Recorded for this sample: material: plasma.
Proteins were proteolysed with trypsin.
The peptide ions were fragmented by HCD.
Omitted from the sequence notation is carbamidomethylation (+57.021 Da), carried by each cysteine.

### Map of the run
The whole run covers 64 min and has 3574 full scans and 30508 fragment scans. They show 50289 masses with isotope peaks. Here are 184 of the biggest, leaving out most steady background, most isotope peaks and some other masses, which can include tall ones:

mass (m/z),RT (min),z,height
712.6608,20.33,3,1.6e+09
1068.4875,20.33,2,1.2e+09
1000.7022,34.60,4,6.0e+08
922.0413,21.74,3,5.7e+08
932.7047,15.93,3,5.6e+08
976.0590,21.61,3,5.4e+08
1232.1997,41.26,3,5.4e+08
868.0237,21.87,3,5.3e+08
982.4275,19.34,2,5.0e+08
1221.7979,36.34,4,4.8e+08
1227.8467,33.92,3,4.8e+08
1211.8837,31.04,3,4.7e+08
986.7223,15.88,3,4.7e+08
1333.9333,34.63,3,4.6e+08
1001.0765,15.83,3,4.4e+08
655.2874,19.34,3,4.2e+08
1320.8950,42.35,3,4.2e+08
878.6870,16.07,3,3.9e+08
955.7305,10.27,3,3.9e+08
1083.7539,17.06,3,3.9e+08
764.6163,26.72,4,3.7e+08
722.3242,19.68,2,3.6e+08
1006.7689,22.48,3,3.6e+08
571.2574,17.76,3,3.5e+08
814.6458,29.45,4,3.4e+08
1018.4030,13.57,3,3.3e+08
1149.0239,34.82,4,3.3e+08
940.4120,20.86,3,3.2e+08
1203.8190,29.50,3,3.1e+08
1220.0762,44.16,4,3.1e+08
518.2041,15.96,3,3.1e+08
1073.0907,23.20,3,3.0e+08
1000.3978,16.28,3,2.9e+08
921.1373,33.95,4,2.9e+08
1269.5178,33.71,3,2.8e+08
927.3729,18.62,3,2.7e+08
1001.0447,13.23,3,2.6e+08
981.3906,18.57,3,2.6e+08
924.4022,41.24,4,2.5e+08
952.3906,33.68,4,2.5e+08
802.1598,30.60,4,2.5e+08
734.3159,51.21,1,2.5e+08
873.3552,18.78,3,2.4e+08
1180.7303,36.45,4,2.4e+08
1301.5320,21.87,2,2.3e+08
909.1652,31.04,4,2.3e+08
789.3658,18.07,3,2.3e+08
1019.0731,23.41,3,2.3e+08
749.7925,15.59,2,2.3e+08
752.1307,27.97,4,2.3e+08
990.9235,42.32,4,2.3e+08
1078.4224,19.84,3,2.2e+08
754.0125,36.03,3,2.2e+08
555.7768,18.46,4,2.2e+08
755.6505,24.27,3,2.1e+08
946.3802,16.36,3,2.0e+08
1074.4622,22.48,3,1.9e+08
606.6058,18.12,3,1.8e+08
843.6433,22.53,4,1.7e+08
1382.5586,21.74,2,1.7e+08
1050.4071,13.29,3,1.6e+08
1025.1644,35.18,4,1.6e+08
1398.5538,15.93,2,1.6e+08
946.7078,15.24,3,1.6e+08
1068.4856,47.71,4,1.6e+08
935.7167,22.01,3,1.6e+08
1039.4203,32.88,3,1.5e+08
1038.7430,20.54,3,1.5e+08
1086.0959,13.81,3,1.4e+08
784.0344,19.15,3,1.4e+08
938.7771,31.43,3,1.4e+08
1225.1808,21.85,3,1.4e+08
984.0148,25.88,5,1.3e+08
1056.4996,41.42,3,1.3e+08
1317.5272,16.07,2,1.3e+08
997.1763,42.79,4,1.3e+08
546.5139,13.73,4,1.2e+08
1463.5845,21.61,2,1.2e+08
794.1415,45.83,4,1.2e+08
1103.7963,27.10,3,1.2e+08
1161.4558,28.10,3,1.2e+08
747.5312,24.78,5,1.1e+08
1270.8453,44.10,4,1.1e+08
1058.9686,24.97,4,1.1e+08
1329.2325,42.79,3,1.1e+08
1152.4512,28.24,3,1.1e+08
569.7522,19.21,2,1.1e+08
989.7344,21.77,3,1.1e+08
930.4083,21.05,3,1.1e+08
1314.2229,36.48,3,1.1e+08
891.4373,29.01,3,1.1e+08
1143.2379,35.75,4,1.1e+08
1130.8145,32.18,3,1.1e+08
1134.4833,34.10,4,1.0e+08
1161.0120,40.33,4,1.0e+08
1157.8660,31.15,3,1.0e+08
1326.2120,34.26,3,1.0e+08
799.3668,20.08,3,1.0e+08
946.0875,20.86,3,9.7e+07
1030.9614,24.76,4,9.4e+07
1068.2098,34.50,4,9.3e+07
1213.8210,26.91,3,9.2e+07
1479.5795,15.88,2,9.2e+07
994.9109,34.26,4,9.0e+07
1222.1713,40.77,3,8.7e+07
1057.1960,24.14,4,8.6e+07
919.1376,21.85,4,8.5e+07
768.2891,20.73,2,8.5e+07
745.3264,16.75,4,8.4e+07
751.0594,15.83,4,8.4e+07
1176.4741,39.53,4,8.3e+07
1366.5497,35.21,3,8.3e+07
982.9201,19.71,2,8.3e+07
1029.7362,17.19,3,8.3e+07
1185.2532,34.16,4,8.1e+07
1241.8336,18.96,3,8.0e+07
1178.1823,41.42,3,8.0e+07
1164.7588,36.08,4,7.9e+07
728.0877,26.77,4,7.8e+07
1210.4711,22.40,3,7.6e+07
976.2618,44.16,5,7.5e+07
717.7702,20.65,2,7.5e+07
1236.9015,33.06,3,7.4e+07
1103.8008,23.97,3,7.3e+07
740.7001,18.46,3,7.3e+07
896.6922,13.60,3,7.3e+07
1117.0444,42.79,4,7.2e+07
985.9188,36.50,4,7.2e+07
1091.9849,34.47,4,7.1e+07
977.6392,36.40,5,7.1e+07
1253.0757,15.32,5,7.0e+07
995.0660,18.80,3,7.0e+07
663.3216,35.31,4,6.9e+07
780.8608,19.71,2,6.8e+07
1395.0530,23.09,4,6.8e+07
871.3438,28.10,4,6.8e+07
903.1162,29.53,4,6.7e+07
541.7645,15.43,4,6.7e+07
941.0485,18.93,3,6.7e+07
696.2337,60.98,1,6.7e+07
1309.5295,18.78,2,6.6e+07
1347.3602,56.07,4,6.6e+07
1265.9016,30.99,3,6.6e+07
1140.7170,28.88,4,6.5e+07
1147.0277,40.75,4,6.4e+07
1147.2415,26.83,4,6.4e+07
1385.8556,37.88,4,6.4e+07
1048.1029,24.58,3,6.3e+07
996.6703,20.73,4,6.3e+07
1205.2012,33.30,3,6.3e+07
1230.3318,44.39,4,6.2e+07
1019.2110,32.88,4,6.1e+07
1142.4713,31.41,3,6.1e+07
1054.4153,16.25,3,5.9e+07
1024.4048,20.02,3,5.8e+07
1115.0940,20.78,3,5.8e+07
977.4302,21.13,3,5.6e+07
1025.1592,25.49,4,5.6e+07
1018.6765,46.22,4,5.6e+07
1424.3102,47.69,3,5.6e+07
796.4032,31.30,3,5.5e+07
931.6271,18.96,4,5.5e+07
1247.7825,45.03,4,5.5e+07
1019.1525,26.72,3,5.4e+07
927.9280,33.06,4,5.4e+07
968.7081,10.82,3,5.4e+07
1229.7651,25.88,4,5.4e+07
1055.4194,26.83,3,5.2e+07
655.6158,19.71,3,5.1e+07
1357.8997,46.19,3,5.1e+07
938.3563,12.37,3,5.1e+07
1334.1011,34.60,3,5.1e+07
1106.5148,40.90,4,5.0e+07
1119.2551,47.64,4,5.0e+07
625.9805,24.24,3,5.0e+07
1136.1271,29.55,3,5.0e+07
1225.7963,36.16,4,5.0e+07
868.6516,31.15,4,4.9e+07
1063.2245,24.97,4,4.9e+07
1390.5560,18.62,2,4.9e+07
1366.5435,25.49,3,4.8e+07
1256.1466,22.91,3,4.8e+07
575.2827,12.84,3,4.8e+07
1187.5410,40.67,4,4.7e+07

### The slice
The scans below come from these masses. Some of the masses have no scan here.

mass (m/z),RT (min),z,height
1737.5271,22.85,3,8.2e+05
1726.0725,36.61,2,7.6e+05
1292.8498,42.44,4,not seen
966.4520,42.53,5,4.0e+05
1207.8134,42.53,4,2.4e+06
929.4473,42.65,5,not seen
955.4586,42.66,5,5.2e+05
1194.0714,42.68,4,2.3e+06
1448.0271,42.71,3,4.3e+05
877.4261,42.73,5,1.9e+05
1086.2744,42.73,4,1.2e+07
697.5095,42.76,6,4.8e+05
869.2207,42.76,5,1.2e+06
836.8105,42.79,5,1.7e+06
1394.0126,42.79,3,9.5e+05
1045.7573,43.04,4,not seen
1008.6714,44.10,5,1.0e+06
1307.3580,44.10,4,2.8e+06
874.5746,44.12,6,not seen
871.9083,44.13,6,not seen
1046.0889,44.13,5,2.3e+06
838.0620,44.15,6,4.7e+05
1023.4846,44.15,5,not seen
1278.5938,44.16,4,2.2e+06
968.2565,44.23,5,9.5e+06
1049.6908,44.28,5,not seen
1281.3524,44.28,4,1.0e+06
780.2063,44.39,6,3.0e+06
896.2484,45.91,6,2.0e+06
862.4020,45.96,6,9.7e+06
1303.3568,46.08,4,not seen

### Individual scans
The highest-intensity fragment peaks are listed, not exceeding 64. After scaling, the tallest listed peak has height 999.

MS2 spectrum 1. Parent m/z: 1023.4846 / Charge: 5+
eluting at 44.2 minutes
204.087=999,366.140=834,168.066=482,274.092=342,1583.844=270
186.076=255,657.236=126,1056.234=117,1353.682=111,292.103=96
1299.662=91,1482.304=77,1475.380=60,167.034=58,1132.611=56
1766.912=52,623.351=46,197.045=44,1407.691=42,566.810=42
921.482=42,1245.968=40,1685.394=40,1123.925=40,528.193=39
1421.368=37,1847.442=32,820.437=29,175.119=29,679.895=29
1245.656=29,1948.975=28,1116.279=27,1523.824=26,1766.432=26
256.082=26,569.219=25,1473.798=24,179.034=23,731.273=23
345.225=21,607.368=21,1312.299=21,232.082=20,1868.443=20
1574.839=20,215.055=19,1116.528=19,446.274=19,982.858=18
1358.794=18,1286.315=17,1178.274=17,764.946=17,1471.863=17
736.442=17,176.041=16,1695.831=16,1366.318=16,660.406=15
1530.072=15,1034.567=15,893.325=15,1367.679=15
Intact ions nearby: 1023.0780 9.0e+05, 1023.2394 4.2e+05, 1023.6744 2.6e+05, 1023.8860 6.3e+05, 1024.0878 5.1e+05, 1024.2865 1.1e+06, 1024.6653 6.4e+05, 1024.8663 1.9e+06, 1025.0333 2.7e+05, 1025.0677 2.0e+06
Possible sequences:
1) LSLHRPALEDLLLGSEANLTCTLTGLR plus an N-glycan near 2150 Da; its composition is open - 90%
Fragment annotation: y1 at 175.119 | y3 at 345.225 | y4 at 446.274 | y6 at 660.406 | y7 at 820.437 | y8 at 921.482 | y9 at 1034.567 | b5 at 607.368 | b10 at 1132.611 | b10^2+ at 566.810 | b11^2+ at 623.351 | b12^2+ at 679.895 | b13 at 1471.863 | b13^2+ at 736.442 | b14^2+ at 764.946 | HexNAc-2H2O oxonium at 168.066 | HexNAc-H2O oxonium at 186.076 | HexNAc oxonium at 204.087 | HexHexNAc oxonium at 366.140 | Hex2HexNAc oxonium at 528.193 | Y1^3+ at 1056.234 | Y2^3+ at 1123.925 | Y0^2+ at 1482.304 | Y1^2+ at 1583.844 | Y2^2+ at 1685.394 | Y4^2+ at 1847.442

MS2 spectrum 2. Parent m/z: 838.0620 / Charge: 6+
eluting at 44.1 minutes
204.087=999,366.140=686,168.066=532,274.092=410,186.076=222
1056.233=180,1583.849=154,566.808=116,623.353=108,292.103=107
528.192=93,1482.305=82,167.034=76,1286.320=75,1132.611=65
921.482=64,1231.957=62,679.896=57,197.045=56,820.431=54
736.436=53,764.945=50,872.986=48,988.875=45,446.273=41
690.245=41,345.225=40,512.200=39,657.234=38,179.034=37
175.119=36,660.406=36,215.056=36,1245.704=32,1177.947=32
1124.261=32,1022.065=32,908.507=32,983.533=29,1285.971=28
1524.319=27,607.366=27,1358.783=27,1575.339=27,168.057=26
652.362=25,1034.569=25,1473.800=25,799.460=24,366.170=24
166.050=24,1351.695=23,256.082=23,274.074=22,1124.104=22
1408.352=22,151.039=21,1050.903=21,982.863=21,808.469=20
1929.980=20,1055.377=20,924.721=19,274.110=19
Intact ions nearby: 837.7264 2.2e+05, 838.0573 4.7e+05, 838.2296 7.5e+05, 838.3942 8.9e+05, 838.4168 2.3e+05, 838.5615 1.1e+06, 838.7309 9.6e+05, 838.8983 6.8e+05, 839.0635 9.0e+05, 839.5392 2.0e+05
Possible sequences:
1) LSLHRPALEDLLLGSEAN(+2059.73)LTCTLTGLR - 90%
Fragment annotation: y1 at 175.119 | y3 at 345.225 | y4 at 446.273 | y6 at 660.406 | y7 at 820.431 | y8 at 921.482 | y9 at 1034.569 | b5 at 607.366 | b10 at 1132.611 | b10^2+ at 566.808 | b11 at 1245.704 | b11^2+ at 623.353 | b12 at 1358.783 | b12^2+ at 679.896 | b13^2+ at 736.436 | b14^2+ at 764.945 | b15^2+ at 808.469 | b16^2+ at 872.986 | b17^2+ at 908.507 | b19^2+ at 1022.065 | y18-NH3 at 1929.980 | b15-H2O^2+ at 799.460 | HexNAc-2H2O oxonium at 168.066 | HexNAc-H2O oxonium at 186.076 | HexNAc oxonium at 204.087 | NeuAc-H2O oxonium at 274.092 | NeuAc oxonium at 292.103 | HexHexNAc oxonium at 366.140 | HexHexNAcFuc oxonium at 512.200 | Hex2HexNAc oxonium at 528.192 | HexHexNAcNeuAc oxonium at 657.234 | Y1^3+ at 1056.233 | Y3^3+ at 1177.947 | Y4^3+ at 1231.957 | Y5^3+ at 1285.971 | Y0^2+ at 1482.305 | Y1^2+ at 1583.849

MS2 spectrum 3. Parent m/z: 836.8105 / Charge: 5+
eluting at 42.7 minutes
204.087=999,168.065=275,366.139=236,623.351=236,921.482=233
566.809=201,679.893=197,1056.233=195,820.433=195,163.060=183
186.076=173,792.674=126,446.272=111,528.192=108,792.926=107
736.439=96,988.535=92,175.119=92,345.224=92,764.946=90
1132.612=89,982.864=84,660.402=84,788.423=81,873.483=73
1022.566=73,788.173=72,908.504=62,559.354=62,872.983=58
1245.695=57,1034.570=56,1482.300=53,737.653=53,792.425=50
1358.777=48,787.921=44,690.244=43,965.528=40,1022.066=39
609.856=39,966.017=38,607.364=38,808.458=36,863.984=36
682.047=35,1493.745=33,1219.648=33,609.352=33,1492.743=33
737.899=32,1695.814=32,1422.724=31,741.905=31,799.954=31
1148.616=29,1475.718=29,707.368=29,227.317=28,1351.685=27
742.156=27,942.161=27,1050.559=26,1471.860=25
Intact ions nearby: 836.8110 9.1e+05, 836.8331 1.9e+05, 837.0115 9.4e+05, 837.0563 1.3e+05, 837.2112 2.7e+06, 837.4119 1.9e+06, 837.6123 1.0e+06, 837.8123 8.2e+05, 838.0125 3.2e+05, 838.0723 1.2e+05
Possible sequences:
1) LSLHRPALEDLLLGSEAN(+1216.42)LTCTLTGLR - 90%
Fragment annotation: y1 at 175.119 | y3 at 345.224 | y4 at 446.272 | y5 at 559.354 | y6 at 660.402 | y7 at 820.433 | y8 at 921.482 | y9 at 1034.570 | y10 at 1148.616 | y11 at 1219.648 | y14 at 1492.743 | b5 at 607.364 | b10 at 1132.612 | b10^2+ at 566.809 | b11 at 1245.695 | b11^2+ at 623.351 | b12 at 1358.777 | b12^2+ at 679.893 | b13 at 1471.860 | b13^2+ at 736.439 | b14^2+ at 764.946 | b15^2+ at 808.458 | b16^2+ at 872.983 | b17^2+ at 908.504 | b18^2+ at 965.528 | b19^2+ at 1022.066 | y14-NH3 at 1475.718 | b15-NH3^2+ at 799.954 | b16-H2O^2+ at 863.984 | HexNAc-2H2O oxonium at 168.065 | HexNAc-H2O oxonium at 186.076 | HexNAc oxonium at 204.087 | HexHexNAc oxonium at 366.139 | Hex2HexNAc oxonium at 528.192 | Y1^4+ at 792.425 | Y0^3+ at 988.535 | Y1^3+ at 1056.233 | Y0^2+ at 1482.300 | Y1^4+ M+1 at 792.674 | Y1^4+ M+2 at 792.926 | b16^2+ M+1 at 873.483 | b19^2+ M+1 at 1022.566 | y14 M+1 at 1493.745

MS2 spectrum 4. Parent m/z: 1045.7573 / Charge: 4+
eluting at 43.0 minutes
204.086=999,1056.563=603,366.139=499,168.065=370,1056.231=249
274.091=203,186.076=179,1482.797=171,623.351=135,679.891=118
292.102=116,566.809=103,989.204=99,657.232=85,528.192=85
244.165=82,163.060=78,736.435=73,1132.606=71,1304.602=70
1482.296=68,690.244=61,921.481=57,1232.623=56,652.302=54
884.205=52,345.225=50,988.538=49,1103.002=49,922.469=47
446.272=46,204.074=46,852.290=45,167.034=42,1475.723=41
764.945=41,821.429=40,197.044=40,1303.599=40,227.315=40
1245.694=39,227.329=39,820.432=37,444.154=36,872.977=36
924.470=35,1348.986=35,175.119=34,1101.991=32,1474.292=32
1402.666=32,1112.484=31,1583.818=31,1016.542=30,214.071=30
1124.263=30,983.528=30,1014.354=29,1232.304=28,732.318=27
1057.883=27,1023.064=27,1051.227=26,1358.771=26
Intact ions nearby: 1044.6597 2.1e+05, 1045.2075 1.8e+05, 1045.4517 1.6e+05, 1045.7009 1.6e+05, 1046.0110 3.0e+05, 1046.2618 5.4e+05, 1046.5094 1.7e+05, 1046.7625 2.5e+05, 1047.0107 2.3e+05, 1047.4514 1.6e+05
Possible sequences:
1) LSLHRPALEDLLLGSEANLTCTLTGLR plus an N-glycan near 1216 Da; its composition is open - 90%
Fragment annotation: y1 at 175.119 | y3 at 345.225 | y4 at 446.272 | y7 at 820.432 | y8 at 921.481 | b10 at 1132.606 | b10^2+ at 566.809 | b11 at 1245.694 | b11^2+ at 623.351 | b12 at 1358.771 | b12^2+ at 679.891 | b13^2+ at 736.435 | b14^2+ at 764.945 | b16^2+ at 872.977 | y14-NH3 at 1475.723 | HexNAc-2H2O oxonium at 168.065 | HexNAc-H2O oxonium at 186.076 | HexNAc oxonium at 204.086 | HexHexNAc oxonium at 366.139 | Hex2HexNAc oxonium at 528.192 | Y0^3+ at 988.538 | Y1^3+ at 1056.231 | Y0^2+ at 1482.296 | Y1^3+ M+1 at 1056.563 | Y0^2+ M+1 at 1482.797

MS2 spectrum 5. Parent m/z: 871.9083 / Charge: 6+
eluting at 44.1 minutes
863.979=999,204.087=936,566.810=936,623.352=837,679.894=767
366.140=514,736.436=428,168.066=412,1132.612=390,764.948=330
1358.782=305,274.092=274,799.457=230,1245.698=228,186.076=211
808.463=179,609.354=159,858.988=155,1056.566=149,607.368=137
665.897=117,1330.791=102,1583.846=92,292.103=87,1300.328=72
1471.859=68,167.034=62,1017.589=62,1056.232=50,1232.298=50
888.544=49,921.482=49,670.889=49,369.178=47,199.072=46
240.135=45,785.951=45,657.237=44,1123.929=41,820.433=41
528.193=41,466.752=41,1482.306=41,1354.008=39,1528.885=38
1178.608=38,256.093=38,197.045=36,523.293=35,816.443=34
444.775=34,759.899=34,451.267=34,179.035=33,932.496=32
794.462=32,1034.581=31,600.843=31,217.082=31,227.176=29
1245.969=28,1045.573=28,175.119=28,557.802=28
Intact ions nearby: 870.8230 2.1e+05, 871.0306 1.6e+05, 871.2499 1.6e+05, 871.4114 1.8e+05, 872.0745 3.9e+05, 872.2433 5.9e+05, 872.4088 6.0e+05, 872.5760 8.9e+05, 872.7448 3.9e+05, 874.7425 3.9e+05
Possible sequences:
1) LSLHRPALEDLLLGSEANLTCTLTGLR with an N-glycan of about 2263 Da, composition not settled - 90%
Fragment annotation: y1 at 175.119 | y7 at 820.433 | y8 at 921.482 | b4 at 451.267 | b5 at 607.368 | b8 at 888.544 | b8^2+ at 444.775 | b9 at 1017.589 | b10 at 1132.612 | b10^2+ at 566.810 | b11 at 1245.698 | b11^2+ at 623.352 | b12 at 1358.782 | b12^2+ at 679.894 | b13 at 1471.859 | b13^2+ at 736.436 | b14 at 1528.885 | b14^2+ at 764.948 | b15^2+ at 808.463 | b10-H2O^2+ at 557.802 | b12-H2O^2+ at 670.889 | b15-H2O^2+ at 799.457 | b16-H2O^2+ at 863.979 | a12 at 1330.791 | HexNAc-2H2O oxonium at 168.066 | HexNAc-H2O oxonium at 186.076 | HexNAc oxonium at 204.087 | NeuAc-H2O oxonium at 274.092 | NeuAc oxonium at 292.103 | HexHexNAc oxonium at 366.140 | Hex2HexNAc oxonium at 528.193 | HexHexNAcNeuAc oxonium at 657.237 | Y1^3+ at 1056.232 | Y2^3+ at 1123.929 | Y0^2+ at 1482.306 | Y1^2+ at 1583.846 | internal SE-H2O at 199.072 | internal SE at 217.082 | internal LL at 227.176 | Y1^3+ M+1 at 1056.566

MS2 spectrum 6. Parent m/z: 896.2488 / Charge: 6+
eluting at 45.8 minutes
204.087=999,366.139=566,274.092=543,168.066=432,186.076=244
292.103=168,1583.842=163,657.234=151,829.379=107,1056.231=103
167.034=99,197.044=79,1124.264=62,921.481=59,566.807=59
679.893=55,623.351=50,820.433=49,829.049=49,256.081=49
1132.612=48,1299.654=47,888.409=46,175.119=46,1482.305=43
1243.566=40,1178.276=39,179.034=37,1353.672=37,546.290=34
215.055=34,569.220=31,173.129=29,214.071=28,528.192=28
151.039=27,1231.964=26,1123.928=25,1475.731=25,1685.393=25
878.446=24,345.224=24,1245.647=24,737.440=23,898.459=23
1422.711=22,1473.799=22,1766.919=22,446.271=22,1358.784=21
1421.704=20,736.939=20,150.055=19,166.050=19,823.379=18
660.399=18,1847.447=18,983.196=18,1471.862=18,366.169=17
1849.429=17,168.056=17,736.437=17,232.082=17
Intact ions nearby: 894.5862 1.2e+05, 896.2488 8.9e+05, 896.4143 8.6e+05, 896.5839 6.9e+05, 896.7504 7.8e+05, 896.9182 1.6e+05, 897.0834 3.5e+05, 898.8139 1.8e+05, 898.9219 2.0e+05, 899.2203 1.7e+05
Possible sequences:
1) LSLHRPALEDLLLGSEAN(+2407.85)LTCTLTGLR isolated at M+1 - 90%
Fragment annotation: y1 at 175.119 | y3 at 345.224 | y4 at 446.271 | y6 at 660.399 | y7 at 820.433 | y8 at 921.481 | b10 at 1132.612 | b10^2+ at 566.807 | b11^2+ at 623.351 | b12 at 1358.784 | b12^2+ at 679.893 | b13 at 1471.862 | b13^2+ at 736.437 | a2 at 173.129 | HexNAc-2H2O oxonium at 168.066 | HexNAc-H2O oxonium at 186.076 | HexNAc oxonium at 204.087 | NeuAc-H2O oxonium at 274.092 | NeuAc oxonium at 292.103 | HexHexNAc oxonium at 366.139 | Hex2HexNAc oxonium at 528.192 | HexHexNAcNeuAc oxonium at 657.234 | Y1^3+ at 1056.231 | Y2^3+ at 1123.928 | Y4^3+ at 1231.964 | Y0^2+ at 1482.305 | Y1^2+ at 1583.842 | Y2^2+ at 1685.393 | Y4^2+ at 1847.447 | b13^2+ M+1 at 736.939 | b13^2+ M+2 at 737.440 | Y2^3+ M+1 at 1124.264

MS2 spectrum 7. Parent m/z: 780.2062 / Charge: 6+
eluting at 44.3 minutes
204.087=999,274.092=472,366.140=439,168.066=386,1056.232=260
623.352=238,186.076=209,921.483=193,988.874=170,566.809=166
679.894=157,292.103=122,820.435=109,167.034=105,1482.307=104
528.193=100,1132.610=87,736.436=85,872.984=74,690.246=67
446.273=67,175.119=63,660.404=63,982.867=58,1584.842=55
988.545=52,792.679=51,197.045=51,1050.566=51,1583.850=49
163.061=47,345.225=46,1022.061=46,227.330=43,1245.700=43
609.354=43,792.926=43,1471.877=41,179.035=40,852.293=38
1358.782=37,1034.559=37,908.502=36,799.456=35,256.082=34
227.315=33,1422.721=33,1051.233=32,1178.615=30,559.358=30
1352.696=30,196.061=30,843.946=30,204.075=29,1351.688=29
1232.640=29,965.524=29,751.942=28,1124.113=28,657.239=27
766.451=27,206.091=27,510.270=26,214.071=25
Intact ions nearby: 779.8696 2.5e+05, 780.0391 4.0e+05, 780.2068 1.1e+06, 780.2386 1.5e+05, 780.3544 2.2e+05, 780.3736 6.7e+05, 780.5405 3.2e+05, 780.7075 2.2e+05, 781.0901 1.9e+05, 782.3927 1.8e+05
Possible sequences:
1) LSLHRPALEDLLLGSEAN(+1710.60)LTCTLTGLR isolated at M+2 - 90%
Fragment annotation: y1 at 175.119 | y3 at 345.225 | y4 at 446.273 | y5 at 559.358 | y6 at 660.404 | y7 at 820.435 | y8 at 921.483 | y9 at 1034.559 | b10 at 1132.610 | b10^2+ at 566.809 | b11 at 1245.700 | b11^2+ at 623.352 | b12 at 1358.782 | b12^2+ at 679.894 | b13^2+ at 736.436 | b16^2+ at 872.984 | b17^2+ at 908.502 | b18^2+ at 965.524 | b19^2+ at 1022.061 | b15-H2O^2+ at 799.456 | HexNAc-2H2O oxonium at 168.066 | HexNAc-H2O oxonium at 186.076 | HexNAc oxonium at 204.087 | NeuAc-H2O oxonium at 274.092 | NeuAc oxonium at 292.103 | HexHexNAc oxonium at 366.140 | Hex2HexNAc oxonium at 528.193 | HexHexNAcNeuAc oxonium at 657.239 | Y0^3+ at 988.545 | Y1^3+ at 1056.232 | Y0^2+ at 1482.307 | Y1^2+ at 1583.850 | Y0^3+ M+1 at 988.874

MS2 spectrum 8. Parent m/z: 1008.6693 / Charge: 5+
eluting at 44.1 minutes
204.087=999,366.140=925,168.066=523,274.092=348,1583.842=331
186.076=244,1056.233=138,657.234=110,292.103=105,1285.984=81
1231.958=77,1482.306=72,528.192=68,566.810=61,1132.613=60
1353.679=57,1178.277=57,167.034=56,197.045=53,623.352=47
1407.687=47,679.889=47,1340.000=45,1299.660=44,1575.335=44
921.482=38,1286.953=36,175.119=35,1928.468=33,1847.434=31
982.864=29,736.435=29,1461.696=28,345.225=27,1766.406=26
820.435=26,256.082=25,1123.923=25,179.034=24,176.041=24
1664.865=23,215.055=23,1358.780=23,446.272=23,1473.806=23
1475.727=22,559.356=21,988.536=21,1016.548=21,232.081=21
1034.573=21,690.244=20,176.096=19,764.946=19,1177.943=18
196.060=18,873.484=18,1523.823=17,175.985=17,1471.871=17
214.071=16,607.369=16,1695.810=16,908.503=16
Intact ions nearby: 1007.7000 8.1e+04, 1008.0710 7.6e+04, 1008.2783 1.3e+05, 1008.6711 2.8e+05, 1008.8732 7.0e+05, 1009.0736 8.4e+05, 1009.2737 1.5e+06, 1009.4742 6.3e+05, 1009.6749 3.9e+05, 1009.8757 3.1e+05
Possible sequences:
1) LSLHRPALEDLLLGSEANLTCTLTGLR, glycosylated (about 2076 Da of glycan, composition uncertain) - 90%
Fragment annotation: y1 at 175.119 | y3 at 345.225 | y4 at 446.272 | y5 at 559.356 | y7 at 820.435 | y8 at 921.482 | y9 at 1034.573 | b5 at 607.369 | b10 at 1132.613 | b10^2+ at 566.810 | b11^2+ at 623.352 | b12 at 1358.780 | b12^2+ at 679.889 | b13 at 1471.871 | b13^2+ at 736.435 | b14^2+ at 764.946 | b17^2+ at 908.503 | y9-H2O at 1016.548 | y14-NH3 at 1475.727 | HexNAc-2H2O oxonium at 168.066 | HexNAc-H2O oxonium at 186.076 | HexNAc oxonium at 204.087 | NeuAc-H2O oxonium at 274.092 | NeuAc oxonium at 292.103 | HexHexNAc oxonium at 366.140 | Hex2HexNAc oxonium at 528.192 | HexHexNAcNeuAc oxonium at 657.234 | Y0^3+ at 988.536 | Y1^3+ at 1056.233 | Y2^3+ at 1123.923 | Y3^3+ at 1177.943 | Y4^3+ at 1231.958 | Y5^3+ at 1285.984 | Y0^2+ at 1482.306 | Y1^2+ at 1583.842 | Y3^2+ at 1766.406 | Y4^2+ at 1847.434 | Y5^2+ at 1928.468 | Y3^3+ M+1 at 1178.277

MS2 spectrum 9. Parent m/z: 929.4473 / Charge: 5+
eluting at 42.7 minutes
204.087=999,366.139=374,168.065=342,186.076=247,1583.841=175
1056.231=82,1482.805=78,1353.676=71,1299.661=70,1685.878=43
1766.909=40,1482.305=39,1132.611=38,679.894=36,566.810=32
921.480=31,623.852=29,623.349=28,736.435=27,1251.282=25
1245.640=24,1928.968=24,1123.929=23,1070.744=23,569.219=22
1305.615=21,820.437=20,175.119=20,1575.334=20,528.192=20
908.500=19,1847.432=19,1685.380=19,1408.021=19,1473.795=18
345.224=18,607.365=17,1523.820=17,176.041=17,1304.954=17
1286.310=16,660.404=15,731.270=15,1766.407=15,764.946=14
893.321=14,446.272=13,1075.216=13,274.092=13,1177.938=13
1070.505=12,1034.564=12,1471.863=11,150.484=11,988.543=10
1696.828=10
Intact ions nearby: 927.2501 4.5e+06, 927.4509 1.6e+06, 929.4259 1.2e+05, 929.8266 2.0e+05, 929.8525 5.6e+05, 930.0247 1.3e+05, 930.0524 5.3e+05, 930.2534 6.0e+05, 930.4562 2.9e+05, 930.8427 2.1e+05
Possible sequences:
1) LSLHRPALEDLLLGSEANLTCTLTGLR with an N-glycan of about 1679 Da, composition not settled, taking the precursor as the M+1 isotope peak - 90%
Fragment annotation: y1 at 175.119 | y3 at 345.224 | y4 at 446.272 | y6 at 660.404 | y7 at 820.437 | y8 at 921.480 | y9 at 1034.564 | b5 at 607.365 | b10 at 1132.611 | b10^2+ at 566.810 | b11^2+ at 623.349 | b12^2+ at 679.894 | b13 at 1471.863 | b13^2+ at 736.435 | b14^2+ at 764.946 | b17^2+ at 908.500 | HexNAc-2H2O oxonium at 168.065 | HexNAc-H2O oxonium at 186.076 | HexNAc oxonium at 204.087 | NeuAc-H2O oxonium at 274.092 | HexHexNAc oxonium at 366.139 | Hex2HexNAc oxonium at 528.192 | Y0^3+ at 988.543 | Y1^3+ at 1056.231 | Y2^3+ at 1123.929 | Y3^3+ at 1177.938 | Y0^2+ at 1482.305 | Y1^2+ at 1583.841 | Y2^2+ at 1685.380 | Y3^2+ at 1766.407 | Y4^2+ at 1847.432 | b11^2+ M+1 at 623.852 | Y0^2+ M+1 at 1482.805 | Y2^2+ M+1 at 1685.878 | Y3^2+ M+1 at 1766.909

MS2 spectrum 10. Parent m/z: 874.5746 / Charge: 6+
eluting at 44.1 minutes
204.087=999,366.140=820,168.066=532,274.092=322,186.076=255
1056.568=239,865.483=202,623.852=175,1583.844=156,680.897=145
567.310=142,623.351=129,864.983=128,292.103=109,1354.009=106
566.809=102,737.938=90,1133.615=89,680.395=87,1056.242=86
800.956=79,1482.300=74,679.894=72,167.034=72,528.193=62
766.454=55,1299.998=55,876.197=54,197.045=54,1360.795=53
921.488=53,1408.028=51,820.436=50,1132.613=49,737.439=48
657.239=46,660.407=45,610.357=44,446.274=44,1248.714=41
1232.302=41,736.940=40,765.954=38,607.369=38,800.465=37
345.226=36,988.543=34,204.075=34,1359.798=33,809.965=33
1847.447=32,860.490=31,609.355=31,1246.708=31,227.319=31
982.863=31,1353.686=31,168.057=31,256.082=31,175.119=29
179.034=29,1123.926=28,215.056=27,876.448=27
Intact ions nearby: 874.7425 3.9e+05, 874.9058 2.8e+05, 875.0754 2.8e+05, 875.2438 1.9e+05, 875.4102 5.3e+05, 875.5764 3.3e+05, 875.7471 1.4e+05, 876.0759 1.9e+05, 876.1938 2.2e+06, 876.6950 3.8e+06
Possible sequences:
1) LSLHRPALEDLLLGSEAN(+2278.81)LTCTLTGLR - 90%
Fragment annotation: y1 at 175.119 | y3 at 345.226 | y4 at 446.274 | y6 at 660.407 | y7 at 820.436 | y8 at 921.488 | b5 at 607.369 | b10 at 1132.613 | b10^2+ at 566.809 | b11^2+ at 623.351 | b12^2+ at 679.894 | HexNAc-2H2O oxonium at 168.066 | HexNAc-H2O oxonium at 186.076 | HexNAc oxonium at 204.087 | NeuAc-H2O oxonium at 274.092 | NeuAc oxonium at 292.103 | HexHexNAc oxonium at 366.140 | Hex2HexNAc oxonium at 528.193 | HexHexNAcNeuAc oxonium at 657.239 | Y0^3+ at 988.543 | Y1^3+ at 1056.242 | Y2^3+ at 1123.926 | Y0^2+ at 1482.300 | Y1^2+ at 1583.844 | Y4^2+ at 1847.447 | b10^2+ M+1 at 567.310 | b11^2+ M+1 at 623.852 | b12^2+ M+1 at 680.395 | Y1^3+ M+1 at 1056.568

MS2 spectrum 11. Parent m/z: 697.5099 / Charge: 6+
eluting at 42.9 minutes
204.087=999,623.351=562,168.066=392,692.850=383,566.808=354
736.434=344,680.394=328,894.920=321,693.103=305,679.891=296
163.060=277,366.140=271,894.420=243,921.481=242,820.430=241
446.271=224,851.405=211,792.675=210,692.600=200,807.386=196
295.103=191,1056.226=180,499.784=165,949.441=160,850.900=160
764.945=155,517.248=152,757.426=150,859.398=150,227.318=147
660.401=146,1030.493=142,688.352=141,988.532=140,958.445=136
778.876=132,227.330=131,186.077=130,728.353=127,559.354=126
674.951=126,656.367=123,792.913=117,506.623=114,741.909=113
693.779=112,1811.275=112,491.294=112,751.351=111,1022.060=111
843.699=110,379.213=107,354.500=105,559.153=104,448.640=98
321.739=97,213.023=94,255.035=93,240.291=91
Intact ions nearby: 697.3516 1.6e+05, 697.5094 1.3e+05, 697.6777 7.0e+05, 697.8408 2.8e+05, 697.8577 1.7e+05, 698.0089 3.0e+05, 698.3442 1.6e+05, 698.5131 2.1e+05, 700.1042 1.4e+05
Possible sequences:
1) LSLHRPALEDLLLGSEAN(+1216.42)LTCTLTGLR - 90%
Fragment annotation: y4 at 446.271 | y5 at 559.354 | y6 at 660.401 | y7 at 820.430 | y8 at 921.481 | b10^2+ at 566.808 | b11^2+ at 623.351 | b12^2+ at 679.891 | b13^2+ at 736.434 | b13^3+ at 491.294 | b14^2+ at 764.945 | b19^2+ at 1022.060 | HexNAc-2H2O oxonium at 168.066 | HexNAc-H2O oxonium at 186.077 | HexNAc oxonium at 204.087 | HexHexNAc oxonium at 366.140 | Y0^3+ at 988.532 | Y1^3+ at 1056.226 | b12^2+ M+1 at 680.394

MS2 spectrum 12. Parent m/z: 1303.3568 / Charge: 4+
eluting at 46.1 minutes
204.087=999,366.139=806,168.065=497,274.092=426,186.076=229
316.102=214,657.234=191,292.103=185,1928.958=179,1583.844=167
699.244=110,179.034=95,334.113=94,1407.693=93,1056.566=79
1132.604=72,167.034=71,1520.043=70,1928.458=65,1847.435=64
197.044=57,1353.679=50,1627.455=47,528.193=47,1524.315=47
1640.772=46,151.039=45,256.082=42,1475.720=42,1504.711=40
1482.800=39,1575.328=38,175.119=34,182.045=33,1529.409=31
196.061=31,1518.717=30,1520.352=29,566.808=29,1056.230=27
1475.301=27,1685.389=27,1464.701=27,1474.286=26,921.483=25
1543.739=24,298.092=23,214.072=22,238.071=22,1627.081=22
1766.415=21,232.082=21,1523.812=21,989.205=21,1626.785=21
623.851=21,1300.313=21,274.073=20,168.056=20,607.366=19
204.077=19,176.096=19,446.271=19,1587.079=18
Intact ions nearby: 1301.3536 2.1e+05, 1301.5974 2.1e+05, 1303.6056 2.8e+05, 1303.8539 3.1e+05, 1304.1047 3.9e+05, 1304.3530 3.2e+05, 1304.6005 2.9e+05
Possible sequences: no confident match

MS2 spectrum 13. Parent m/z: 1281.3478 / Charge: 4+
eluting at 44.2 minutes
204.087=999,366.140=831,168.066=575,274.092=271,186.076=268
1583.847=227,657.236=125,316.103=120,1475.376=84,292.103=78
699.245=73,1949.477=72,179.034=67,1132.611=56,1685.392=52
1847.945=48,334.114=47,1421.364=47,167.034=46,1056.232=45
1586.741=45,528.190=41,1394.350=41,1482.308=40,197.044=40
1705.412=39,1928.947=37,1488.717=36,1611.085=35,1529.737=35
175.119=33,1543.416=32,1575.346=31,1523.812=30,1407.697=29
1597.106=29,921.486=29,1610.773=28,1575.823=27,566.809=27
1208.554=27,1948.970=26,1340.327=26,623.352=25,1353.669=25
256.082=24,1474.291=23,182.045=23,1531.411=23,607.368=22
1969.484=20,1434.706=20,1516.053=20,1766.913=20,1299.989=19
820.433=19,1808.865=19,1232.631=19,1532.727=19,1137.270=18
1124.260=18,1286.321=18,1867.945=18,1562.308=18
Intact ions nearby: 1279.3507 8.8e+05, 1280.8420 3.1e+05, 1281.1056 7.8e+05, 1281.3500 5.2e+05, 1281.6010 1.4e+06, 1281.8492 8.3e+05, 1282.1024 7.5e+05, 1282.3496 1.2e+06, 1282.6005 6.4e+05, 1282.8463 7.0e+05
Possible sequences:
1) LSLHRPALEDLLLGSEAN(+2157.78)LTCTLTGLR isolated at M+1 - 90%
Fragment annotation: y1 at 175.119 | y7 at 820.433 | y8 at 921.486 | b5 at 607.368 | b10 at 1132.611 | b10^2+ at 566.809 | b11^2+ at 623.352 | HexNAc-2H2O oxonium at 168.066 | HexNAc-H2O oxonium at 186.076 | HexNAc oxonium at 204.087 | NeuAc-H2O oxonium at 274.092 | NeuAc oxonium at 292.103 | HexHexNAc oxonium at 366.140 | Hex2HexNAc oxonium at 528.190 | HexHexNAcNeuAc oxonium at 657.236 | Y1^3+ at 1056.232 | Y0^2+ at 1482.308 | Y1^2+ at 1583.847 | Y2^2+ at 1685.392

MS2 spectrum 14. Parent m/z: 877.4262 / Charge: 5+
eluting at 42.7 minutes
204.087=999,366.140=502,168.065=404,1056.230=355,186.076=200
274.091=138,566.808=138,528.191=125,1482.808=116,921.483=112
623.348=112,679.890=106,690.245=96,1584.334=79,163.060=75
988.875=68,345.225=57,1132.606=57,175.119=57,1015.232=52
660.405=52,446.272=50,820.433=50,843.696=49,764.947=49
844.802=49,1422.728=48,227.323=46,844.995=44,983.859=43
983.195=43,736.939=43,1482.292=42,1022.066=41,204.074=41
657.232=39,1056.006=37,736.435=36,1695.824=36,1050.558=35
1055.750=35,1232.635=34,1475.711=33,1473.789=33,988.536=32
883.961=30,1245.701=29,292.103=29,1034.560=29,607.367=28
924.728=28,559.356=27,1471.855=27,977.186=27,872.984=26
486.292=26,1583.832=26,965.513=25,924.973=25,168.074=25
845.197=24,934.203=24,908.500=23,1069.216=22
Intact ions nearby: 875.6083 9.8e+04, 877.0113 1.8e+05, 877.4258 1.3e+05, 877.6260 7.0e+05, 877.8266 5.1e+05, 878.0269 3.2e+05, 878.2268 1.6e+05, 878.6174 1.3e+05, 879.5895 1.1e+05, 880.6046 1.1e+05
Possible sequences:
1) LSLHRPALEDLLLGSEANLTCTLTGLR carrying about 1420 Da of N-glycan of unsettled composition - 90%
Fragment annotation: y1 at 175.119 | y3 at 345.225 | y4 at 446.272 | y5 at 559.356 | y6 at 660.405 | y7 at 820.433 | y8 at 921.483 | y9 at 1034.560 | b5 at 607.367 | b10 at 1132.606 | b10^2+ at 566.808 | b11 at 1245.701 | b11^2+ at 623.348 | b12^2+ at 679.890 | b13 at 1471.855 | b13^2+ at 736.435 | b14^2+ at 764.947 | b16^2+ at 872.984 | b17^2+ at 908.500 | b18^2+ at 965.513 | b19^2+ at 1022.066 | y14-NH3 at 1475.711 | HexNAc-2H2O oxonium at 168.065 | HexNAc-H2O oxonium at 186.076 | HexNAc oxonium at 204.087 | HexHexNAc oxonium at 366.140 | Hex2HexNAc oxonium at 528.191 | Y0^3+ at 988.536 | Y1^3+ at 1056.230 | Y0^2+ at 1482.292 | Y1^2+ at 1583.832 | b13^2+ M+1 at 736.939 | Y0^3+ M+1 at 988.875 | Y1^2+ M+1 at 1584.334

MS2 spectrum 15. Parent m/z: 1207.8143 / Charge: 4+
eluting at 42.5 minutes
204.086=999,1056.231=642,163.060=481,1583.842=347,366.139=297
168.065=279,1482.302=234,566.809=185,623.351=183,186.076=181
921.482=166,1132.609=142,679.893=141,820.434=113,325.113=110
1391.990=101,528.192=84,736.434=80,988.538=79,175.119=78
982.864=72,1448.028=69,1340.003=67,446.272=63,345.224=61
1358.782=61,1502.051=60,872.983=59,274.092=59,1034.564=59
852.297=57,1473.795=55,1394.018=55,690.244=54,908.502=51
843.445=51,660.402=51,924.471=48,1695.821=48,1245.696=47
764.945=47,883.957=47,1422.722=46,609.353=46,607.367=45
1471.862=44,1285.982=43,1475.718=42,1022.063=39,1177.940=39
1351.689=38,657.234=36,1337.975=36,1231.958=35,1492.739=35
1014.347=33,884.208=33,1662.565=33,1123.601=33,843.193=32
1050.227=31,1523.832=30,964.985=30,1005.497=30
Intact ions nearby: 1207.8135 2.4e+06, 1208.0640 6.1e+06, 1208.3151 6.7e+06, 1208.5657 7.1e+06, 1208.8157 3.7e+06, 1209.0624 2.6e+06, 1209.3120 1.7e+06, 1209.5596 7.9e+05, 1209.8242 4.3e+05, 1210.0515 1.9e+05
Possible sequences:
1) LSLHRPALEDLLLGSEANLTCTLTGLR plus an N-glycan near 1865 Da; its composition is open - 90%
Fragment annotation: y1 at 175.119 | y3 at 345.224 | y4 at 446.272 | y6 at 660.402 | y7 at 820.434 | y8 at 921.482 | y9 at 1034.564 | y14 at 1492.739 | b5 at 607.367 | b10 at 1132.609 | b10^2+ at 566.809 | b11 at 1245.696 | b11^2+ at 623.351 | b12 at 1358.782 | b12^2+ at 679.893 | b13 at 1471.862 | b13^2+ at 736.434 | b14^2+ at 764.945 | b16^2+ at 872.983 | b17^2+ at 908.502 | b19^2+ at 1022.063 | y14-NH3 at 1475.718 | HexNAc-2H2O oxonium at 168.065 | HexNAc-H2O oxonium at 186.076 | HexNAc oxonium at 204.086 | HexHexNAc oxonium at 366.139 | Hex2HexNAc oxonium at 528.192 | Y2^4+ at 843.193 | Y0^3+ at 988.538 | Y1^3+ at 1056.231 | Y3^3+ at 1177.940 | Y4^3+ at 1231.958 | Y5^3+ at 1285.982 | Y0^2+ at 1482.302 | Y1^2+ at 1583.842 | Y2^4+ M+1 at 843.445

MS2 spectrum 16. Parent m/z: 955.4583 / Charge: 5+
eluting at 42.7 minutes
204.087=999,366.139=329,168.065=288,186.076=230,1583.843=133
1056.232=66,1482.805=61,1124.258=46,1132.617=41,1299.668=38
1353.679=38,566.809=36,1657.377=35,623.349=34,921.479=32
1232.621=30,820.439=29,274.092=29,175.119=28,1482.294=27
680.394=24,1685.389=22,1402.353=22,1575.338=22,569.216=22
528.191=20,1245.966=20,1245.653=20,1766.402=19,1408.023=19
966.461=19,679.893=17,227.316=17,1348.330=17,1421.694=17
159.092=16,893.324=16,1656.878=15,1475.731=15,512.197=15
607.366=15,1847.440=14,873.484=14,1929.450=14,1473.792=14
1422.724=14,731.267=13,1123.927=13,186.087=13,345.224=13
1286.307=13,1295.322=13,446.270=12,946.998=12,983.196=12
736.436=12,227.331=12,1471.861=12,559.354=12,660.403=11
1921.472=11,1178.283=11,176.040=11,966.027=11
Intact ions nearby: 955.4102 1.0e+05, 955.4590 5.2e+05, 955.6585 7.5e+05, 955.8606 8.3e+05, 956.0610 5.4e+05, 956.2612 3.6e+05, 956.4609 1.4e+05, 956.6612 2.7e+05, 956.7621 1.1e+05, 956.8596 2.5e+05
Possible sequences:
1) LSLHRPALEDLLLGSEAN(+1809.67)LTCTLTGLR - 90%
Fragment annotation: y1 at 175.119 | y3 at 345.224 | y4 at 446.270 | y5 at 559.354 | y6 at 660.403 | y7 at 820.439 | y8 at 921.479 | b5 at 607.366 | b10 at 1132.617 | b10^2+ at 566.809 | b11^2+ at 623.349 | b12^2+ at 679.893 | b13 at 1471.861 | b13^2+ at 736.436 | y14-NH3 at 1475.731 | HexNAc-2H2O oxonium at 168.065 | HexNAc-H2O oxonium at 186.076 | HexNAc oxonium at 204.087 | HexHexNAc oxonium at 366.139 | HexHexNAcFuc oxonium at 512.197 | Hex2HexNAc oxonium at 528.191 | Y1^3+ at 1056.232 | Y2^3+ at 1123.927 | Y0^2+ at 1482.294 | Y1^2+ at 1583.843 | Y1+Fuc^2+ at 1656.878 | Y2^2+ at 1685.389 | Y3^2+ at 1766.402 | Y4^2+ at 1847.440 | internal AN at 186.087 | b12^2+ M+1 at 680.394 | Y2^3+ M+1 at 1124.258 | Y0^2+ M+1 at 1482.805 | Y1+Fuc^2+ M+1 at 1657.377

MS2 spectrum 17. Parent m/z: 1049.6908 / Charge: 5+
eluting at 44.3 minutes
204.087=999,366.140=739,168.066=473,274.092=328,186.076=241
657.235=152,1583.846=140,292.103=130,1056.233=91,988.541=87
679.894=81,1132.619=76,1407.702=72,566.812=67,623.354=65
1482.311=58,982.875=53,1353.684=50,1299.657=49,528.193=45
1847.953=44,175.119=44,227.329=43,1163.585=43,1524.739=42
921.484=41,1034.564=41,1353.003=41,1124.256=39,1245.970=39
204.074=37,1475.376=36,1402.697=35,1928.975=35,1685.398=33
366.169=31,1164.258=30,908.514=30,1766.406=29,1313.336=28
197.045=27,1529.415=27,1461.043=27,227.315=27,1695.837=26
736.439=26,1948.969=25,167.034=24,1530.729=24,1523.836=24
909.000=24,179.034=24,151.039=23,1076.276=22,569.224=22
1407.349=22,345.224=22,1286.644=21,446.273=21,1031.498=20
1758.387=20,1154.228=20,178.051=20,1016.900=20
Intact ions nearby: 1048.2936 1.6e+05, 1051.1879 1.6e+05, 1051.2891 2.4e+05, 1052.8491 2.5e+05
Possible sequences:
1) LSLHRPALEDLLLGSEAN(+2278.81)LTCTLTGLR isolated at M+2 - 90%
Fragment annotation: y1 at 175.119 | y3 at 345.224 | y4 at 446.273 | y8 at 921.484 | y9 at 1034.564 | b10 at 1132.619 | b10^2+ at 566.812 | b11^2+ at 623.354 | b12^2+ at 679.894 | b13^2+ at 736.439 | b17^2+ at 908.514 | HexNAc-2H2O oxonium at 168.066 | HexNAc-H2O oxonium at 186.076 | HexNAc oxonium at 204.087 | NeuAc-H2O oxonium at 274.092 | NeuAc oxonium at 292.103 | HexHexNAc oxonium at 366.140 | Hex2HexNAc oxonium at 528.193 | HexHexNAcNeuAc oxonium at 657.235 | Y0^3+ at 988.541 | Y1^3+ at 1056.233 | Y0^2+ at 1482.311 | Y1^2+ at 1583.846 | Y2^2+ at 1685.398 | Y3^2+ at 1766.406

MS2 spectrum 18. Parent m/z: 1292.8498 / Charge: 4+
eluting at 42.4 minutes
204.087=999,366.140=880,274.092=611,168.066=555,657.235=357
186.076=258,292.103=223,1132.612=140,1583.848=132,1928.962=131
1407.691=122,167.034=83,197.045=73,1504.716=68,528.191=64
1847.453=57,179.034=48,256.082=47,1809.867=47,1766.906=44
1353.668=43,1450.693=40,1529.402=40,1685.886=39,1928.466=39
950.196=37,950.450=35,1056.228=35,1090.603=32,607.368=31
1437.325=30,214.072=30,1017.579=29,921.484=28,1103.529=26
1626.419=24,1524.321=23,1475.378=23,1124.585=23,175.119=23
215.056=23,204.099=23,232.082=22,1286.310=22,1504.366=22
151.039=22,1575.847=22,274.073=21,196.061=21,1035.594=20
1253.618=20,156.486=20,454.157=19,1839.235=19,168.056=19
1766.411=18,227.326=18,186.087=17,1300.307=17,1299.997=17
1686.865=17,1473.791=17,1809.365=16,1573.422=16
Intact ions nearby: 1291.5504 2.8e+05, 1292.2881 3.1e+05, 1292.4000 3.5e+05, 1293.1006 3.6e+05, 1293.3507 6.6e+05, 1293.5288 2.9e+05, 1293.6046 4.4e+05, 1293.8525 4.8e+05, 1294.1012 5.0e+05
Possible sequences: none found

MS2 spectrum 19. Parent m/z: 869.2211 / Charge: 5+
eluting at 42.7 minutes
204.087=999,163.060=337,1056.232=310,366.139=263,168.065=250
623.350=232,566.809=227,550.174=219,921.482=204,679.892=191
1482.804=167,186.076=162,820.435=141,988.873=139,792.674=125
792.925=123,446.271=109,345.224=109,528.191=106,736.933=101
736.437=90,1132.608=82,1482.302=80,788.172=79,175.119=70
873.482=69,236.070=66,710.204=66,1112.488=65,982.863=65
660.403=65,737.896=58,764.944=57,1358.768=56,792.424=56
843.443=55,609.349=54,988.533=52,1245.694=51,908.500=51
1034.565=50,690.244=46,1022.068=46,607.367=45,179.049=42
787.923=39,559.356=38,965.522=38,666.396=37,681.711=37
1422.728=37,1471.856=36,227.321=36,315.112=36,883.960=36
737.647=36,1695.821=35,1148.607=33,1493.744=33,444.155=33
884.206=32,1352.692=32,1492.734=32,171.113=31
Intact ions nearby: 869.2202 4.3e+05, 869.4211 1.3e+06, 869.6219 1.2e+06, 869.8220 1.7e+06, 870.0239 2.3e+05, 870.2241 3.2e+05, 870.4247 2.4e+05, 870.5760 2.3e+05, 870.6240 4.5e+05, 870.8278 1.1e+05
Possible sequences:
1) LSLHRPALEDLLLGSEAN(+1378.48)LTCTLTGLR - 90%
Fragment annotation: y1 at 175.119 | y3 at 345.224 | y4 at 446.271 | y5 at 559.356 | y6 at 660.403 | y7 at 820.435 | y8 at 921.482 | y9 at 1034.565 | y10 at 1148.607 | y14 at 1492.734 | b5 at 607.367 | b10 at 1132.608 | b10^2+ at 566.809 | b11 at 1245.694 | b11^2+ at 623.350 | b12 at 1358.768 | b12^2+ at 679.892 | b13 at 1471.856 | b13^2+ at 736.437 | b14^2+ at 764.944 | b17^2+ at 908.500 | b18^2+ at 965.522 | b19^2+ at 1022.068 | b19^3+ at 681.711 | HexNAc-2H2O oxonium at 168.065 | HexNAc-H2O oxonium at 186.076 | HexNAc oxonium at 204.087 | HexHexNAc oxonium at 366.139 | Hex2HexNAc oxonium at 528.191 | Y1^4+ at 792.424 | Y0^3+ at 988.533 | Y1^3+ at 1056.232 | Y0^2+ at 1482.302 | internal LG at 171.113 | b13^2+ M+1 at 736.933 | Y1^4+ M+1 at 792.674 | Y1^4+ M+2 at 792.925 | Y0^3+ M+1 at 988.873 | Y0^2+ M+1 at 1482.804 | y14 M+1 at 1493.744

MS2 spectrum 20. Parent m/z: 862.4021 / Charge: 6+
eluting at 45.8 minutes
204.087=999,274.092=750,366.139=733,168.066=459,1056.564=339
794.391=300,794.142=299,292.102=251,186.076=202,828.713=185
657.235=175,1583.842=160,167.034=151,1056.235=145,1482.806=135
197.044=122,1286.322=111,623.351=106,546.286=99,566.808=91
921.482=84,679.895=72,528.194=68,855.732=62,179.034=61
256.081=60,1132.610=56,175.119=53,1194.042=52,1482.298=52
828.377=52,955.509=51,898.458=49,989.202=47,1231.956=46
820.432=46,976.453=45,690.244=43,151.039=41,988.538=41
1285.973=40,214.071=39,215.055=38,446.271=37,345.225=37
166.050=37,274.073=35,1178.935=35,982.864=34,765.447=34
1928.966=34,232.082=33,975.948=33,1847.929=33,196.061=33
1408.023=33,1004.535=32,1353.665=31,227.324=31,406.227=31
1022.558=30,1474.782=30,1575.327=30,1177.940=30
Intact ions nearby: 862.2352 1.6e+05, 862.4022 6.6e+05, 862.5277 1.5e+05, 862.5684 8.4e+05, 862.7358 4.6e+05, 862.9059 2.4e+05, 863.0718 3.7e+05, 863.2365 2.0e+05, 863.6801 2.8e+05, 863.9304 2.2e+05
Possible sequences:
1) LSLHRPALEDLLLGSEAN(+2204.77)LTCTLTGLR isolated at M+1 - 90%
Fragment annotation: y1 at 175.119 | y3 at 345.225 | y4 at 446.271 | y7 at 820.432 | y8 at 921.482 | b10 at 1132.610 | b10^2+ at 566.808 | b11^2+ at 623.351 | b12^2+ at 679.895 | HexNAc-2H2O oxonium at 168.066 | HexNAc-H2O oxonium at 186.076 | HexNAc oxonium at 204.087 | NeuAc-H2O oxonium at 274.092 | NeuAc oxonium at 292.102 | HexHexNAc oxonium at 366.139 | Hex2HexNAc oxonium at 528.194 | HexHexNAcNeuAc oxonium at 657.235 | Y0^3+ at 988.538 | Y1^3+ at 1056.235 | Y3^3+ at 1177.940 | Y4^3+ at 1231.956 | Y5^3+ at 1285.973 | Y0^2+ at 1482.298 | Y1^2+ at 1583.842 | Y1^3+ M+1 at 1056.564 | Y0^2+ M+1 at 1482.806

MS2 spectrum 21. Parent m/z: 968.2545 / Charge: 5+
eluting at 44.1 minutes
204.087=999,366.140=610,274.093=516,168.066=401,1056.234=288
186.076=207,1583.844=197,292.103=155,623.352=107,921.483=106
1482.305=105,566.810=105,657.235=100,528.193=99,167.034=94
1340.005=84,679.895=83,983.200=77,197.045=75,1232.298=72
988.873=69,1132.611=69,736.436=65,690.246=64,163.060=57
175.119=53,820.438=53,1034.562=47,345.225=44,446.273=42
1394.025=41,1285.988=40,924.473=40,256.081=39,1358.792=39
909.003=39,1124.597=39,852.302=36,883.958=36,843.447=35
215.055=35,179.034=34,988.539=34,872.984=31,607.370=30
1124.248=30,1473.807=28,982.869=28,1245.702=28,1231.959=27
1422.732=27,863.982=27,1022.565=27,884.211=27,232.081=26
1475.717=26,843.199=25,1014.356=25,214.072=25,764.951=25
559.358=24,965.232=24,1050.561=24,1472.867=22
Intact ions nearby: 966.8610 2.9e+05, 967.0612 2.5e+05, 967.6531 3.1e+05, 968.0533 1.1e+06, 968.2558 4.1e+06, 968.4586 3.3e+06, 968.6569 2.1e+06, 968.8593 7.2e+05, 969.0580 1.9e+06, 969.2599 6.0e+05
Possible sequences:
1) LSLHRPALEDLLLGSEAN(+1872.65)LTCTLTGLR isolated at M+1 - 90%
Fragment annotation: y1 at 175.119 | y3 at 345.225 | y4 at 446.273 | y5 at 559.358 | y7 at 820.438 | y8 at 921.483 | y9 at 1034.562 | b5 at 607.370 | b10 at 1132.611 | b10^2+ at 566.810 | b11 at 1245.702 | b11^2+ at 623.352 | b12 at 1358.792 | b12^2+ at 679.895 | b13^2+ at 736.436 | b14^2+ at 764.951 | b16^2+ at 872.984 | y14-NH3 at 1475.717 | b16-H2O^2+ at 863.982 | HexNAc-2H2O oxonium at 168.066 | HexNAc-H2O oxonium at 186.076 | HexNAc oxonium at 204.087 | NeuAc-H2O oxonium at 274.093 | NeuAc oxonium at 292.103 | HexHexNAc oxonium at 366.140 | Hex2HexNAc oxonium at 528.193 | HexHexNAcNeuAc oxonium at 657.235 | Y2^4+ at 843.199 | Y0^3+ at 988.539 | Y1^3+ at 1056.234 | Y4^3+ at 1231.959 | Y5^3+ at 1285.988 | Y0^2+ at 1482.305 | Y1^2+ at 1583.844 | Y2^4+ M+1 at 843.447 | Y0^3+ M+1 at 988.873 | Y4^3+ M+1 at 1232.298

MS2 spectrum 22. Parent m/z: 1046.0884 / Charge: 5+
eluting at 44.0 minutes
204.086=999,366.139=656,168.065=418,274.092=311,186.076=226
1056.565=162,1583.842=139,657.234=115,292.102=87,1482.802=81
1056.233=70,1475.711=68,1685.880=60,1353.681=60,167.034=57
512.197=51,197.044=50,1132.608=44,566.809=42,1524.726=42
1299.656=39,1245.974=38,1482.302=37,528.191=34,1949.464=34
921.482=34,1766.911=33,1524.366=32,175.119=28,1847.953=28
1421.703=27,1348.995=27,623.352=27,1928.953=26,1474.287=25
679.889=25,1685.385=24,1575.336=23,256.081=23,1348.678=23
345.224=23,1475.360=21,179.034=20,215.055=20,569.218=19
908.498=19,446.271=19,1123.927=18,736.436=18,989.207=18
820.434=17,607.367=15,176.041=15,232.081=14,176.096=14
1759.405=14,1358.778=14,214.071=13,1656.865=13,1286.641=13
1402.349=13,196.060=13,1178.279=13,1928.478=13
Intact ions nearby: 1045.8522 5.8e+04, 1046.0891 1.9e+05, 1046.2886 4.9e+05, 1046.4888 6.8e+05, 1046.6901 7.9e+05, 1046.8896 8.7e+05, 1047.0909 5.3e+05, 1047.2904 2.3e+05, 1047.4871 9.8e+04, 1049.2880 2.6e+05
Possible sequences:
1) LSLHRPALEDLLLGSEAN(+2262.81)LTCTLTGLR - 90%
Fragment annotation: y1 at 175.119 | y3 at 345.224 | y4 at 446.271 | y7 at 820.434 | y8 at 921.482 | y12 at 1348.678 | b5 at 607.367 | b10 at 1132.608 | b10^2+ at 566.809 | b11^2+ at 623.352 | b12 at 1358.778 | b12^2+ at 679.889 | b13^2+ at 736.436 | b17^2+ at 908.498 | y14-NH3 at 1475.711 | HexNAc-2H2O oxonium at 168.065 | HexNAc-H2O oxonium at 186.076 | HexNAc oxonium at 204.086 | NeuAc-H2O oxonium at 274.092 | NeuAc oxonium at 292.102 | HexHexNAc oxonium at 366.139 | HexHexNAcFuc oxonium at 512.197 | Hex2HexNAc oxonium at 528.191 | HexHexNAcNeuAc oxonium at 657.234 | Y1^3+ at 1056.233 | Y2^3+ at 1123.927 | Y0^2+ at 1482.302 | Y1^2+ at 1583.842 | Y1+Fuc^2+ at 1656.865 | Y2^2+ at 1685.385 | Y1^3+ M+1 at 1056.565 | Y0^2+ M+1 at 1482.802 | Y2^2+ M+1 at 1685.880

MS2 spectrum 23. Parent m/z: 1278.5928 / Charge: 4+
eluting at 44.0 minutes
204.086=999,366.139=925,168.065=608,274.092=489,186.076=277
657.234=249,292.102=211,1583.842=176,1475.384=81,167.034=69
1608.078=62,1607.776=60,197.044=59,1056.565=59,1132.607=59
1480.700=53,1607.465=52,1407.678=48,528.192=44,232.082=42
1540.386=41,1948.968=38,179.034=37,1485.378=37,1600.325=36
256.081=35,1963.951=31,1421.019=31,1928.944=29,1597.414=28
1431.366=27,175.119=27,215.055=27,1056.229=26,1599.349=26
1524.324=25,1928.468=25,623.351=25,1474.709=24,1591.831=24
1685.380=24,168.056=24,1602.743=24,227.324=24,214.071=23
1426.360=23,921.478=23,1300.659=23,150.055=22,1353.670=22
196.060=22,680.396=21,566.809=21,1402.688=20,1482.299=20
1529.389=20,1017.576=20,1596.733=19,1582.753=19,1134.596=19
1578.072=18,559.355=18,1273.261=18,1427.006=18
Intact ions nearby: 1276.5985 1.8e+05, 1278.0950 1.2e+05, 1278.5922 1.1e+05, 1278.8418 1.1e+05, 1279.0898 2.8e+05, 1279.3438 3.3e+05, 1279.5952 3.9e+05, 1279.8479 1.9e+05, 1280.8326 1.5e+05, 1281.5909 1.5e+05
Possible sequences:
1) LSLHRPALEDLLLGSEANLTCTLTGLR with an N-glycan of about 2148 Da, composition not settled - 90%
Fragment annotation: y1 at 175.119 | y5 at 559.355 | y8 at 921.478 | b9 at 1017.576 | b10 at 1132.607 | b10^2+ at 566.809 | b11^2+ at 623.351 | HexNAc-2H2O oxonium at 168.065 | HexNAc-H2O oxonium at 186.076 | HexNAc oxonium at 204.086 | NeuAc-H2O oxonium at 274.092 | NeuAc oxonium at 292.102 | HexHexNAc oxonium at 366.139 | Hex2HexNAc oxonium at 528.192 | HexHexNAcNeuAc oxonium at 657.234 | Y1^3+ at 1056.229 | Y0^2+ at 1482.299 | Y1^2+ at 1583.842 | Y2^2+ at 1685.380 | Y5^2+ at 1928.468 | Y1^3+ M+1 at 1056.565

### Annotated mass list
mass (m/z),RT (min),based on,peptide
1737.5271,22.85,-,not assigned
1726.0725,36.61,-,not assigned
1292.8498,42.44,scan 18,not assigned
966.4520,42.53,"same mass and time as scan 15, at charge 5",LSLHRPALEDLLLGSEANLTCTLTGLR plus an N-glycan near 1865 Da; its composition is open
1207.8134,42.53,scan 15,"LSLHRPALEDLLLGSEANLTCTLTGLR, glycosylated (about 1865 Da of glycan, composition uncertain)"
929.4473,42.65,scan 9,"LSLHRPALEDLLLGSEANLTCTLTGLR, glycosylated (about 1679 Da of glycan, composition uncertain), taking the precursor as the M+1 isotope peak"
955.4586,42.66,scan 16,LSLHRPALEDLLLGSEAN(+1809.67)LTCTLTGLR
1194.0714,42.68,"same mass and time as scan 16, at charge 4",LSLHRPALEDLLLGSEAN(+1809.67)LTCTLTGLR
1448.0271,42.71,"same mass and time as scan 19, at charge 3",LSLHRPALEDLLLGSEAN(+1378.48)LTCTLTGLR
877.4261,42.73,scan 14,LSLHRPALEDLLLGSEANLTCTLTGLR plus an N-glycan near 1420 Da; its composition is open
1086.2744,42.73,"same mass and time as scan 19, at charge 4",LSLHRPALEDLLLGSEAN(+1378.48)LTCTLTGLR
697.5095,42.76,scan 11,LSLHRPALEDLLLGSEAN(+1216.42)LTCTLTGLR
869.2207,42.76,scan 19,LSLHRPALEDLLLGSEAN(+1378.48)LTCTLTGLR
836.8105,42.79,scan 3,LSLHRPALEDLLLGSEAN(+1216.42)LTCTLTGLR
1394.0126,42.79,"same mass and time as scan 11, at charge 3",LSLHRPALEDLLLGSEAN(+1216.42)LTCTLTGLR
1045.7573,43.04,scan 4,LSLHRPALEDLLLGSEANLTCTLTGLR carrying about 1216 Da of N-glycan of unsettled composition
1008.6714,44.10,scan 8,"LSLHRPALEDLLLGSEANLTCTLTGLR, glycosylated (about 2076 Da of glycan, composition uncertain)"
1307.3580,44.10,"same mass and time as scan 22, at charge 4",LSLHRPALEDLLLGSEAN(+2262.81)LTCTLTGLR
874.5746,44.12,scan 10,LSLHRPALEDLLLGSEAN(+2278.81)LTCTLTGLR
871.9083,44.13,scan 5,"LSLHRPALEDLLLGSEANLTCTLTGLR, glycosylated (about 2263 Da of glycan, composition uncertain)"
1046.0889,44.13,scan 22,LSLHRPALEDLLLGSEAN(+2262.81)LTCTLTGLR
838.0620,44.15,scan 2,LSLHRPALEDLLLGSEAN(+2059.73)LTCTLTGLR
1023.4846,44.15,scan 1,"LSLHRPALEDLLLGSEANLTCTLTGLR, glycosylated (about 2150 Da of glycan, composition uncertain)"
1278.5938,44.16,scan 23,"LSLHRPALEDLLLGSEANLTCTLTGLR, glycosylated (about 2148 Da of glycan, composition uncertain)"
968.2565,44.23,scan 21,LSLHRPALEDLLLGSEAN(+1872.65)LTCTLTGLR isolated at M+1
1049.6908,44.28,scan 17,LSLHRPALEDLLLGSEAN(+2278.81)LTCTLTGLR isolated at M+2
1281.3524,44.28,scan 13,LSLHRPALEDLLLGSEAN(+2157.78)LTCTLTGLR isolated at M+1
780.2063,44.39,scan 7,LSLHRPALEDLLLGSEAN(+1710.60)LTCTLTGLR isolated at M+2
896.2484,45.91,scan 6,LSLHRPALEDLLLGSEAN(+2407.85)LTCTLTGLR isolated at M+1
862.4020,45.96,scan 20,LSLHRPALEDLLLGSEAN(+2204.77)LTCTLTGLR isolated at M+1
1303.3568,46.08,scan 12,not assigned